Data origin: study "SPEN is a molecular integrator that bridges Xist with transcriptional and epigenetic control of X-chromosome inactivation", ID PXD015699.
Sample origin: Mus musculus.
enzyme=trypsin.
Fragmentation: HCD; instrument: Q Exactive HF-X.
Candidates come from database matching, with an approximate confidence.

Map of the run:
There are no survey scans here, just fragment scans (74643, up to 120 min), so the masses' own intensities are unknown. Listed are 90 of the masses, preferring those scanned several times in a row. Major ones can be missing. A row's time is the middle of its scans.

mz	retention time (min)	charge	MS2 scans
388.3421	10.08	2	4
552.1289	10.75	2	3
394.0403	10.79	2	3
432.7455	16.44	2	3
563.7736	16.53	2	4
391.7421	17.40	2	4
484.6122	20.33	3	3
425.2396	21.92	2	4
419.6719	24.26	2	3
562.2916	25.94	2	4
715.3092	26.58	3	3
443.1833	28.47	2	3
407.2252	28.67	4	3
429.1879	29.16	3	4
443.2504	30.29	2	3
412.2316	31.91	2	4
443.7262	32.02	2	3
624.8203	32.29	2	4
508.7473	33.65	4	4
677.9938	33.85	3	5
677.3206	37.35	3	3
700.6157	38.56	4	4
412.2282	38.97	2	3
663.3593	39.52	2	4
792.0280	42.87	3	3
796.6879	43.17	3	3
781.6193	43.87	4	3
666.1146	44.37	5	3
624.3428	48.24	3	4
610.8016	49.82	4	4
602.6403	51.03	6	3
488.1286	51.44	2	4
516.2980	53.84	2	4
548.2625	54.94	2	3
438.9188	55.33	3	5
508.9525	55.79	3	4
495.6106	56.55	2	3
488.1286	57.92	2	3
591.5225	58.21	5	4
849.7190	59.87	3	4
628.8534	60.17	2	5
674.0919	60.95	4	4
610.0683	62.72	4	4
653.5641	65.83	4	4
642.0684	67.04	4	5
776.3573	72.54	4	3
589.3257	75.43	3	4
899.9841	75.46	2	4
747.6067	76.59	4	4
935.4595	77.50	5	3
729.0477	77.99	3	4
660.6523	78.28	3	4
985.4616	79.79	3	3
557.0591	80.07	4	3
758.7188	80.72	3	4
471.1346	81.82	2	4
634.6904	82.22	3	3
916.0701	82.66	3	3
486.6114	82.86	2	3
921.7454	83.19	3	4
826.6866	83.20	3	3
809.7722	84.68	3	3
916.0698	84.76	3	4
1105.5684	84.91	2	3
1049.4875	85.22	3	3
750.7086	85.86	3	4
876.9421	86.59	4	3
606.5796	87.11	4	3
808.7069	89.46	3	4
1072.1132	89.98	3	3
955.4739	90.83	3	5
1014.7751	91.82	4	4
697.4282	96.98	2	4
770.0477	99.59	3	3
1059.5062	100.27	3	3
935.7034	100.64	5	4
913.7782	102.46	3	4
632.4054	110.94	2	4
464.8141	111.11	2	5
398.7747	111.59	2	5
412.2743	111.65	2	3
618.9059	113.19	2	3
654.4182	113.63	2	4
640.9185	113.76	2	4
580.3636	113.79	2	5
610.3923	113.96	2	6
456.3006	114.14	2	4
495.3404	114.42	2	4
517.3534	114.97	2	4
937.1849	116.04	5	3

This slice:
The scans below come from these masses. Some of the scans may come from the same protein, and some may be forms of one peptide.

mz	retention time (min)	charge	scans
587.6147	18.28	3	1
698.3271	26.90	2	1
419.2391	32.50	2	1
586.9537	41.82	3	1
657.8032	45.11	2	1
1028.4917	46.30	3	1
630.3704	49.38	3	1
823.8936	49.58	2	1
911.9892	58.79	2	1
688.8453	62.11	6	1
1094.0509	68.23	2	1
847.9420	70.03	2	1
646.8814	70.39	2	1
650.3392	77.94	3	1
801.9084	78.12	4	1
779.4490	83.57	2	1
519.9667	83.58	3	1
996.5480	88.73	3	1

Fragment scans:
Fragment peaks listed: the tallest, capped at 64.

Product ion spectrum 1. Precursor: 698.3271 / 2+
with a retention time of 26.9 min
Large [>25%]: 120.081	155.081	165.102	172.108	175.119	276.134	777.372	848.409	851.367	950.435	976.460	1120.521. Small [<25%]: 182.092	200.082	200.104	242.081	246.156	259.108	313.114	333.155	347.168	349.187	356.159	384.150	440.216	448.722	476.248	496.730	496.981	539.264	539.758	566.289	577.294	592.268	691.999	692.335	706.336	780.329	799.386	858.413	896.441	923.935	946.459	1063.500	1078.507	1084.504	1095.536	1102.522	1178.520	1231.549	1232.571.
Ion assignments:
y1+ +R	175.119
y2+ +A	246.156
y4+ +TE	476.248
y5+ +T	577.294
y6+ +E	706.336
y7+ +A	777.372
y8+ +A	848.409
y10+ +GA	976.460
y11+ +S	1063.500
y12+ +G	1120.521
b2+ +FQ	276.134
b3+ +G	333.155
y12-H2O+	1102.522
y13-NH3+	1231.549
b2-NH3+	259.108
GAA internal	200.104
immonium F	120.081
Hits:
* FQGSGAAAETTEAR [almost certain, 99%]
From: Histone-lysine N-methyltransferase SETD1A (Setd1a, E9PYH6)

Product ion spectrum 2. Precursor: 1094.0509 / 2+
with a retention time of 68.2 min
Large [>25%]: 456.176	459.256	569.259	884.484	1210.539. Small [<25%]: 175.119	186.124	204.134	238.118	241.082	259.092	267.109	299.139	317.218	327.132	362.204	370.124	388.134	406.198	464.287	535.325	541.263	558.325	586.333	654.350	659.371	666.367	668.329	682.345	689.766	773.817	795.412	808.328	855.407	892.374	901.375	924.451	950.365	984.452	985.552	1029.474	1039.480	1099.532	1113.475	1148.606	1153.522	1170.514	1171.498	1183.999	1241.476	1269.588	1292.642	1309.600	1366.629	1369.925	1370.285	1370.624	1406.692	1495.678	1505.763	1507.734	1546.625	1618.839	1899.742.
Ion assignments:
y2+ +GK	204.134
y4+ +TG	362.204
y5+ +P	459.256
y6+ +V	558.325
y7+ +T	659.371
y9+ +PQ	884.484
y13+	1292.642
y14+ +N	1406.692
y15+ +V	1505.763
y16+ +I	1618.839
b2+ +YY	327.132
b3+ +E	456.176
b4+ +L	569.259
b5+ +I	682.345
y2-H2O+	186.124
a2+	299.139
a4+	541.263
a5+	654.350
YEL internal	406.198
Hits:
* YYELIVNGSYTPQTVPTGGK [almost certain, 99%]
From: Histone-lysine N-methyltransferase SETD1A (Setd1a, E9PYH6)

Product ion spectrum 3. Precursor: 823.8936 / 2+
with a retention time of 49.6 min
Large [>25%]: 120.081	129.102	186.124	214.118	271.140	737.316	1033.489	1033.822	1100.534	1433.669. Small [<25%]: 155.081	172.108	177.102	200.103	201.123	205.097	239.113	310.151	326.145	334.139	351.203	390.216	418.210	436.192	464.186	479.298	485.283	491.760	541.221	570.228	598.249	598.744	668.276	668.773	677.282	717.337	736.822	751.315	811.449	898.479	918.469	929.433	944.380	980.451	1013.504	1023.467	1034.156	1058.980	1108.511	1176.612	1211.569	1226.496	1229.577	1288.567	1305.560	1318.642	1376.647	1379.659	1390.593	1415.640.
Ion assignments:
y3+ +GFK	351.203
y4+ +K	479.298
y8+	811.449
y9+ +S	898.479
y10+ +D	1013.504
y11+ +S	1100.534
y12+ +E	1229.577
y13+ +F	1376.647
y14+ +G	1433.669
y14++	717.337
b2+ +NV	214.118
b3+ +G	271.140
b4+ +F	418.210
y1-H2O+	129.102
y12-H2O+	1211.569
a2+	186.124
a4+	390.216
GF-CO internal	177.102
GF internal	205.097
GFE internal	334.139
immonium F	120.081
Hits:
* NVGFESDSGGAFKGFK [almost certain, 99%]
From: Nuclear pore complex protein Nup50 (Nup50, Q9JIH2)

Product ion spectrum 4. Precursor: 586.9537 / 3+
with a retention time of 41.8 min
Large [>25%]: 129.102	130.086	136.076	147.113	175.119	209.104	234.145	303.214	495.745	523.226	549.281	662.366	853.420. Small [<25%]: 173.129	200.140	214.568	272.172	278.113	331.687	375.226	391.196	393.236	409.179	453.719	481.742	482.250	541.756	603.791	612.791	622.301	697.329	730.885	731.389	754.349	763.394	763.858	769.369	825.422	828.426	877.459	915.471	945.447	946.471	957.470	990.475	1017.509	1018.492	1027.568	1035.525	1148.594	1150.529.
Ion assignments:
y1+ +K	147.113
y2+ +S	234.145
y6+	622.301
y7+ +F	769.369
y8++ +H	453.719
b5+	697.329
b6+ +G	754.349
b7+ +V	853.420
b8+ +H	990.475
b8++	495.745
b10++ +FS	612.791
y1-H2O+	129.102
y1-NH3+	130.086
b10-H2O++	603.791
a7+	825.422
immonium Y	136.076
Hits:
* VYRYDGVHFSVSDSK [almost certain, 99%]
From: Histone-lysine N-methyltransferase SETD1A (Setd1a, E9PYH6)

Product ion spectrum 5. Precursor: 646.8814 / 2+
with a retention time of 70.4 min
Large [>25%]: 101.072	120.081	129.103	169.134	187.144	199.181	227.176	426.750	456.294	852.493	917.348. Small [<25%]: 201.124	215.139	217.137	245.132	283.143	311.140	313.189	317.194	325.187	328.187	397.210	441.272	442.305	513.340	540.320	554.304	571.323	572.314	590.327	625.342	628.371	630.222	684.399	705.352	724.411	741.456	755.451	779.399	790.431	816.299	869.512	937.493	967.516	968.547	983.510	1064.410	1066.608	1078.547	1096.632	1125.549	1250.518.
Ion assignments:
y4+	456.294
y5+ +D	571.323
y6+ +L	684.399
y7+ +A	755.451
y8+ +P	852.493
y8++	426.750
y9+ +D	967.516
y10+ +V	1066.608
b2+ +LI	227.176
b4+ +VD	441.272
y5-NH3+	554.304
a2+	199.181
IVD internal	328.187
DPAL internal	397.210
Hits:
* LIVDPALDPALR [almost certain, 99%]
From: Histone-lysine N-methyltransferase SETD1A (Setd1a, E9PYH6)

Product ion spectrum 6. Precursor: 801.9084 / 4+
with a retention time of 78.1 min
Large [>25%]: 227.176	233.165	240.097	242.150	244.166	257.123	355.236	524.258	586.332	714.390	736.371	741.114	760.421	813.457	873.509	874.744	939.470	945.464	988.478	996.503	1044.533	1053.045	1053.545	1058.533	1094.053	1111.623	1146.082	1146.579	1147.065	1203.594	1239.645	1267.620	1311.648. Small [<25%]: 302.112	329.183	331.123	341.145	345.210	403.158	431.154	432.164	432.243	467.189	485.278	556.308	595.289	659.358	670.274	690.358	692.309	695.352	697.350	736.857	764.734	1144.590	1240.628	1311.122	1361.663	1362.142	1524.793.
Ion assignments:
y2+ +PK	244.166
y3+ +T	345.210
y4+ +S	432.243
y7+ +TNL	760.421
y8+ +I	873.509
y10+ +HT	1111.623
y10++	556.308
y11+ +Q	1239.645
y13+ +WV	1524.793
y16++ +DTH	939.470
y17++ +N	996.503
y18++ +L	1053.045
y19++ +W	1146.082
y20++ +D	1203.594
y22++ +GA	1267.620
y23++ +S	1311.122
y24++ +T	1361.663
b2+ +LL	227.176
b3+ +Q	355.236
y18-NH3++	1044.533
ITN internal	329.183
NDT internal	331.123
THWV internal	524.258
y18++ 13C	1053.545
y19++ 13C	1146.579
Hits:
* LLQQTSGADWLNDTHWVQHTITNLSTPK [almost certain, 99%]
From: Histone-lysine N-methyltransferase SETD1A (Setd1a, E9PYH6)

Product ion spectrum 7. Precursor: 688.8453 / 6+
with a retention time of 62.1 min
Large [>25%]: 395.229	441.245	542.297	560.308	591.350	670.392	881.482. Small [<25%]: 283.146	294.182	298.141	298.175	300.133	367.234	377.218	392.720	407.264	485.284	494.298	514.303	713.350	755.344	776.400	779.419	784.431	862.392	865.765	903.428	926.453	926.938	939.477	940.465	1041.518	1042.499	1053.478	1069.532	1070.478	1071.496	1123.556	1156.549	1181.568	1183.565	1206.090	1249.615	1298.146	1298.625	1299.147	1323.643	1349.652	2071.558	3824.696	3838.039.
Ion assignments:
y11+	1298.625
y19++	1069.532
y19+++	713.350
y22++ +SSV	1206.090
y23++ +S	1249.615
y24++ +P	1298.146
y24+++	865.765
b10+	1123.556
b12+ +AE	1323.643
Hits:
* EAYHLPLPMAAEPLPSSSVSGEEARLPHREEAEIAESK [about even, 60%]
From: Histone-lysine N-methyltransferase SETD1A (Setd1a, E9PYH6), if the peptide is right

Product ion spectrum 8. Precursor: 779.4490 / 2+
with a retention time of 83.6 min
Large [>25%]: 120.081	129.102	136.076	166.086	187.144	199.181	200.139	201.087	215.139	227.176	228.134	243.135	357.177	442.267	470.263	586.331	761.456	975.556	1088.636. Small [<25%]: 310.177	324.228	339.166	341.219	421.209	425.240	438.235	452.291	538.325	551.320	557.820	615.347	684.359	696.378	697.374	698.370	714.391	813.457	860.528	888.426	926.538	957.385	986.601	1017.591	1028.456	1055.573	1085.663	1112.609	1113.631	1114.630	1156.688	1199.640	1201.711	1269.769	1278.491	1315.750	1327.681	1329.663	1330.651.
Ion assignments:
y2+ +YK	310.177
y3+ +Q	438.235
y4+ +I	551.320
y6+ +PL	761.456
y7+ +V	860.528
y8+ +D	975.556
y9+ +I	1088.636
y10+ +L	1201.711
y11+ +N	1315.750
b2+ +LE	243.135
b3+ +N	357.177
b4+ +L	470.263
b6+ +ID	698.370
y1-H2O+	129.102
y3-NH3+	421.209
y12-NH3++	714.391
b3-H2O+	339.166
a2+	215.139
a4+	442.267
LI-CO internal	199.181
NL-CO internal	200.139
LI internal	227.176
NL internal	228.134
PLI internal	324.228
NLI internal	341.219
IDVP internal	425.240
PLIQY internal	615.347
immonium Y	136.076
Hits:
* LENLIDVPLIQYK [almost certain, 99%]
From: Transcription elongation factor, mitochondrial (Tefm, Q5SSK3)

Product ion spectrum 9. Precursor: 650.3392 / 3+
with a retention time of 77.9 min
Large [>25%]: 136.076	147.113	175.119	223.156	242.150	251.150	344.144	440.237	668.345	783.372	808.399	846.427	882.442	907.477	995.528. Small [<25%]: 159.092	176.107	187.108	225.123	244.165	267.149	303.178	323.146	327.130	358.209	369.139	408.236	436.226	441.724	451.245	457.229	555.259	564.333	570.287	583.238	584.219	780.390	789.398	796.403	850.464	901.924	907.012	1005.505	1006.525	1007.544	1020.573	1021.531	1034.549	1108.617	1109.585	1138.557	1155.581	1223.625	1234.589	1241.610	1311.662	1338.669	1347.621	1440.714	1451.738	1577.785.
Ion assignments: none
Hits: no reliable match
Some peaks fit a peptide that may have been co-isolated: RFFIEDVVLANHPNLFNPDNPK [z=4] - y1+ 147.113, y2+ 244.165, y3+ 358.209, b3+ 451.245, b4+ 564.333, y5+ 570.287, b6+ 808.399, y10+ 1155.581

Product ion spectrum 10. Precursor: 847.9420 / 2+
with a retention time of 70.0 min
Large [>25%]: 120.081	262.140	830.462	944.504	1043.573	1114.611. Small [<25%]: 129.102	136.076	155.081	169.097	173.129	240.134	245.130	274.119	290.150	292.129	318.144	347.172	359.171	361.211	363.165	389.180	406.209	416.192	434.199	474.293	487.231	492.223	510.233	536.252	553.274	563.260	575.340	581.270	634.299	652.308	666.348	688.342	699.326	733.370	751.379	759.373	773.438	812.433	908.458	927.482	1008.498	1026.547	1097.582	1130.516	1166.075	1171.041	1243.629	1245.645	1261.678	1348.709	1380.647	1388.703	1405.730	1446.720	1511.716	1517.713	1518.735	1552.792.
Ion assignments:
y2+ +DK	262.140
y3+ +V	361.211
y4+ +L	474.293
y5+ +T	575.340
y7+ +PT	773.438
y8+ +G	830.462
y9+ +N	944.504
y10+ +V	1043.573
y11+ +A	1114.611
y12+ +F	1261.678
y13+ +S	1348.709
y14+ +G	1405.730
y15+ +F	1552.792
b3+ +AAF	290.150
b4+ +G	347.172
b5+ +S	434.199
b6+ +F	581.270
b7+ +A	652.308
b8+ +V	751.379
y1-H2O+	129.102
y9-NH3+	927.482
y10-NH3+	1026.547
y11-NH3+	1097.582
y13-NH3++	666.348
y14-NH3+	1388.703
b5-H2O+	416.192
b6-H2O+	563.260
b7-H2O+	634.299
b8-H2O+	733.370
a5+	406.209
a6+	553.274
GP internal	155.081
FGS-H2O internal	274.119
FGS internal	292.129
AFGS internal	363.165
immonium F	120.081
Hits:
* AAFGSFAVNGPTTLVDK [almost certain, 99%]
From: Nuclear pore complex protein Nup50 (Nup50, Q9JIH2)

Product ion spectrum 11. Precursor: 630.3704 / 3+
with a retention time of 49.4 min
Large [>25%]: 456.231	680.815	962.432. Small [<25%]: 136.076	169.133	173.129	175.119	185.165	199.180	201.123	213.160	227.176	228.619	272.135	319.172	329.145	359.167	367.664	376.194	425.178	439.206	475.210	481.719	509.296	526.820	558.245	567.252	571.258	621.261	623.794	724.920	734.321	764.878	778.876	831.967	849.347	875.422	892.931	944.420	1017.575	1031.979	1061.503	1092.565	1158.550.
Ion assignments:
y9++	526.820
y13++	724.920
y15++ +VD	831.967
b2+ +LI	227.176
a2+	199.180
Hits:
* LIVDPALDPALRRPSQK [about even, 60%]
From: Histone-lysine N-methyltransferase SETD1A (Setd1a, E9PYH6), if the peptide is right
Probably co-isolated: RDSFDDRGPSLNPVLDYDHGSR [z=4] - y1+ 175.119, b2+ 272.135, y3+ 319.172, b3+ 359.167, y4+ 456.231, y5+ 571.258, b5+ 621.261, y6+ 734.321, y7+ 849.347, y8+ 962.432, y9+ 1061.503, y10+ 1158.550

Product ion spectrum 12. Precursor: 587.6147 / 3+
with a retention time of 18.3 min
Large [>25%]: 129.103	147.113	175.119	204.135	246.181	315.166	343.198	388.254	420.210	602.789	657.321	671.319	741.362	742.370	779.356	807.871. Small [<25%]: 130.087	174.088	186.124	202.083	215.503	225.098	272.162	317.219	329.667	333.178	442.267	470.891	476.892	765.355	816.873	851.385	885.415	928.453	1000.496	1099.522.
Ion assignments:
y1+ +K	147.113
y2+ +G	204.135
y3+ +E	333.178
y4+ +S	420.210
y9+	885.415
b5++	329.667
b11++	602.789
b12++ +H	671.319
b14++ +SE	779.356
b15++ +G	807.871
y1-H2O+	129.103
y1-NH3+	130.087
y2-H2O+	186.124
y3-H2O+	315.166
b10-H2O+	1099.522
SH internal	225.098
Hits:
* RTEDRFAPGSSHSEGK [highly likely, 90%]
From: Leucine zipper protein 1 (Luzp1, Q8R4U7)

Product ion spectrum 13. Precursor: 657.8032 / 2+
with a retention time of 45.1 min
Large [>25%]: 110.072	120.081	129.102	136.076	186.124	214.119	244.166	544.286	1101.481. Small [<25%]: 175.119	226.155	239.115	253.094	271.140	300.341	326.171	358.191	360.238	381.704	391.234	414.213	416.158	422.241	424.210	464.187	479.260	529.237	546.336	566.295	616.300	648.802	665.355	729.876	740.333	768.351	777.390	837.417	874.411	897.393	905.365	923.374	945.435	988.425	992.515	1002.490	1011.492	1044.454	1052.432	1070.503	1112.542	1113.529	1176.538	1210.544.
Relative to scan 3, this peptide measures about 332.18 Da lighter. Recurring here: that scan's b2+ and b3+. Moved by the same mass: that scan's y8+ to 479.260 (y5+ here), y9+ to 566.295 (y6+ here), y11+ to 768.351 (y8+ here), y12+ to 897.393 (y9+ here), y13+ to 1044.454 (y10+ here).
Ion assignments:
y4+	422.241
y5+ +G	479.260
y6+ +S	566.295
y8+ +SD	768.351
y9+ +E	897.393
y10+ +F	1044.454
y11+ +G	1101.481
b2+ +NV	214.119
b3+ +G	271.140
y1-H2O+	129.102
b5-H2O+	529.237
a2+	186.124
parent-H2O++	648.802
immonium F	120.081
Hits:
* NVGFESDSGGAFK [almost certain, 99%]
From: Nuclear pore complex protein Nup50 (Nup50, Q9JIH2)

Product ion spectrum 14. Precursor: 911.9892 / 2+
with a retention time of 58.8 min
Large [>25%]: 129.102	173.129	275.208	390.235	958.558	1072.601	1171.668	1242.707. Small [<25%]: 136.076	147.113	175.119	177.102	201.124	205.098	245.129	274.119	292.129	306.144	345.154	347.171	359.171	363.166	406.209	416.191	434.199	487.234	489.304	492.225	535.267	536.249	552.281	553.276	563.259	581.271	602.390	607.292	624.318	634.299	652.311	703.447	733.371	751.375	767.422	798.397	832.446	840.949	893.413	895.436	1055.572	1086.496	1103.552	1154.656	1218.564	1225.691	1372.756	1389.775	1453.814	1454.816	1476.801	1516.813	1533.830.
Compared with scan 10, this peptide measures about 128.09 Da heavier. Recurring here: scan 10's b4+, b5+, b6+, b7+ and b8+. Shifted by that mass: that scan's y2+ to 390.235 (y3+ here), y3+ to 489.304 (y4+ here), y4+ to 602.390 (y5+ here), y8+ to 958.558 (y9+ here), y9+ to 1072.601 (y10+ here).
Ion assignments:
y1+ +K	147.113
y2+ +K	275.208
y3+ +D	390.235
y4+ +V	489.304
y5+ +L	602.390
y9+	958.558
y10+ +N	1072.601
y11+ +V	1171.668
y12+ +A	1242.707
y13+ +F	1389.775
y14+ +S	1476.801
y15+ +G	1533.830
y15++	767.422
y16++ +F	840.949
b4+	347.171
b5+ +S	434.199
b6+ +F	581.271
b7+ +A	652.311
b8+ +V	751.375
y1-H2O+	129.102
y10-NH3+	1055.572
y12-NH3+	1225.691
y13-NH3+	1372.756
y15-NH3+	1516.813
y16-NH3++	832.446
b5-H2O+	416.191
b6-H2O+	563.259
b7-H2O+	634.299
b8-H2O+	733.371
a5+	406.209
a6+	553.276
a7+	624.318
FG-CO internal	177.102
FG internal	205.098
FGS-H2O internal	274.119
FGS internal	292.129
SFA internal	306.144
AFGS internal	363.166
Hits:
* AAFGSFAVNGPTTLVDKK [almost certain, 99%]
From: Nuclear pore complex protein Nup50 (Nup50, Q9JIH2)

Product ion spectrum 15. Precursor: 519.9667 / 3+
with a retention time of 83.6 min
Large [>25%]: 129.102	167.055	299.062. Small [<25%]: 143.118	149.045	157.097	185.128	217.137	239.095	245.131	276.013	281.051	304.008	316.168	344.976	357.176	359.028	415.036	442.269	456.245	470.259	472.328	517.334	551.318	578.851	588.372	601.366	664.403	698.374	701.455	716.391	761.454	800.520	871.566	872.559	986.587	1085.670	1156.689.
The same neutral mass as scan 8, in a different charge state and at about the same time. The peaks in common include that scan's b3+, b4+, b6+, y4+ and y6+.
Ion assignments:
y4+	551.318
y5+ +L	664.403
y6+ +P	761.454
y10++	601.366
b3+ +LEN	357.176
b4+ +L	470.259
b6+ +ID	698.374
y1-H2O+	129.102
a4+	442.269
Hits:
* LENLIDVPLIQYK [highly likely, 90%]
From: Transcription elongation factor, mitochondrial (Tefm, Q5SSK3)

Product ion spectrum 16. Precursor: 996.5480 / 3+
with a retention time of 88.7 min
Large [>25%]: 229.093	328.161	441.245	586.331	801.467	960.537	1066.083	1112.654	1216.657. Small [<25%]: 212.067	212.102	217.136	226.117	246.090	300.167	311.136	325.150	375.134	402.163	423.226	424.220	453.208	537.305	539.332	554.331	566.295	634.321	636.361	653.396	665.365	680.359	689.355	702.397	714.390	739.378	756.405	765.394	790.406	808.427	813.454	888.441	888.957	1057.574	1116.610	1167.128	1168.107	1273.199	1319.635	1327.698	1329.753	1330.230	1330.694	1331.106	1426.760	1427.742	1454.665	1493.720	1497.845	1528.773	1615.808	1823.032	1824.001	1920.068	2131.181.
Ion assignments:
y7+	801.467
y10+ +PTL	1112.654
y13+ +EKQ	1497.845
y16+ +PLD	1823.032
y17+ +P	1920.068
y17++	960.537
y19+ +PN	2131.181
y19++	1066.083
y21++ +CV	1167.128
y22++ +V	1216.657
y23++ +I	1273.199
y24++ +L	1329.753
b2+ +NN	229.093
b3+ +V	328.161
b4+ +L	441.245
b5+ +I	554.331
b6+ +V	653.396
b7+ +C	756.405
y19-NH3++	1057.574
b2-NH3+	212.067
b3-NH3+	311.136
b4-NH3+	424.220
b5-NH3+	537.305
b7-NH3+	739.378
a3+	300.167
PN internal	212.102
QP internal	226.117
PPLD internal	423.226
PNPPLD internal	634.321
PPLDEK internal	680.359
Hits:
* NNVLIVCVPNPPLDEKQPTLPATMLIR picked at isotope +2 [highly likely, 90%]
From: Nuclear pore complex protein Nup50 (Nup50, Q9JIH2)

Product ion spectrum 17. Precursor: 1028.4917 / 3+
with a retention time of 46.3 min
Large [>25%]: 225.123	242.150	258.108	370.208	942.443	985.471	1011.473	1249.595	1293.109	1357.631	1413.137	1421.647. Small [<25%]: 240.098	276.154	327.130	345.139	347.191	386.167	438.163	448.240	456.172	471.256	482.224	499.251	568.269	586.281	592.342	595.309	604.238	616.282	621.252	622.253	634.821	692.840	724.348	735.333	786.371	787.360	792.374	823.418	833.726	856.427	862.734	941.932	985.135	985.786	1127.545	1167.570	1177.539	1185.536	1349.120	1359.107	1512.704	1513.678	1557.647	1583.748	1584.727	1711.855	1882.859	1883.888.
Ion assignments:
y2+ +EK	276.154
y3+ +A	347.191
y4+ +T	448.240
y5+ +F	595.309
y6+ +E	724.348
y7+ +V	823.418
y11++	634.821
y13+ +ED	1512.704
y14+ +A	1583.748
y14++	792.374
y15+ +K	1711.855
y15++	856.427
y20++	1127.545
y22++ +PF	1249.595
y23++ +S	1293.109
y24++ +E	1357.631
y25++ +Q	1421.647
b2+ +LQ	242.150
b3+ +Q	370.208
b4+ +E	499.251
b5+ +S	586.281
b14++	786.371
y24-NH3++	1349.120
y25-NH3++	1413.137
b2-NH3+	225.123
b4-NH3+	482.224
b5-H2O+	568.269
a4+	471.256
QE-H2O internal	240.098
QE internal	258.108
QES-H2O internal	327.130
QES internal	345.139
QQE internal	386.167
Hits:
* LQQESPFSFHGNKAEDTSEKVEFTAEK [almost certain, 99%]
From: Nuclear pore complex protein Nup50 (Nup50, Q9JIH2)

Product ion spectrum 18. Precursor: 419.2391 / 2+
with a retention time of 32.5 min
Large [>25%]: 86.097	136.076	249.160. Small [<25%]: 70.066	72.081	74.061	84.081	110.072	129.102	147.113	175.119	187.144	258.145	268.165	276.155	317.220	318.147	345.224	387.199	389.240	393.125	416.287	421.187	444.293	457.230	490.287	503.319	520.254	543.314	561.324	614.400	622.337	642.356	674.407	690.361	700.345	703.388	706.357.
Ion assignments:
y1+ +K	147.113
y2+ +E	276.155
y3+ +I	389.240
y4+ +T	490.287
y5+ +A	561.324
y6+ +L	674.407
y1-H2O+	129.102
y2-H2O+	258.145
y5-H2O+	543.314
a2+	249.160
immonium T	74.061
immonium K-NH3	84.081
immonium L/I	86.097
immonium Y	136.076
Hits:
* YLATIEK [almost certain, 98%]
From: Nuclear pore complex protein Nup50 (Nup50, Q9JIH2) (or a close relative)
Probably co-isolated: M(+15.99)GLVMDR [z=2] - y1+ 175.119, b3+ 318.147, y3+ 421.187, y4+ 520.254, y6+ 690.361

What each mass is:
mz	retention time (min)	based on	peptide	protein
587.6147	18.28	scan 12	RTEDRFAPGSSHSEGK	Luzp1
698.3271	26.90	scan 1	FQGSGAAAETTEAR	Setd1a
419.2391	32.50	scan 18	YLATIEK	Nup50 (or a close relative)
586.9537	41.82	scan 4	VYRYDGVHFSVSDSK	Setd1a
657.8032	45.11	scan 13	NVGFESDSGGAFK	Nup50
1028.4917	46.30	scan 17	LQQESPFSFHGNKAEDTSEKVEFTAEK	Nup50
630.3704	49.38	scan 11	LIVDPALDPALRRPSQK (uncertain)	Setd1a, if the peptide is right
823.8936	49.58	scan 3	NVGFESDSGGAFKGFK	Nup50
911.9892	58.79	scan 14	AAFGSFAVNGPTTLVDKK	Nup50
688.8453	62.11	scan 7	EAYHLPLPMAAEPLPSSSVSGEEARLPHREEAEIAESK (uncertain)	Setd1a, if the peptide is right
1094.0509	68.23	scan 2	YYELIVNGSYTPQTVPTGGK	Setd1a
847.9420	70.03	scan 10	AAFGSFAVNGPTTLVDK	Nup50
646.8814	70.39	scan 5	LIVDPALDPALR	Setd1a
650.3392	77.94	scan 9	no label	-
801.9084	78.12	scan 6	LLQQTSGADWLNDTHWVQHTITNLSTPK	Setd1a
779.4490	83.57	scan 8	LENLIDVPLIQYK	Tefm
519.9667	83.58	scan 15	LENLIDVPLIQYK	Tefm
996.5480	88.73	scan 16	NNVLIVCVPNPPLDEKQPTLPATMLIR picked at isotope +2	Nup50

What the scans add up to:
- Scans 1, 2, 4, 5 and 6: 5 peptides of Histone-lysine N-methyltransferase SETD1A (Setd1a, E9PYH6). These scans cover residues 22-33, 39-53, 179-198, 204-217 and 1459-1486 of its 1716 residues. Scans 7 and 11 may belong here too.
- Scans 3, 10, 13, 14, 16, 17 and 18: 7 peptides of Nuclear pore complex protein Nup50 (Nup50, Q9JIH2). These scans cover residues 47-62, 110-127, 192-198, 230-256 and 420-446 of its 466 residues. 1 of the peptides could also come from a close relative.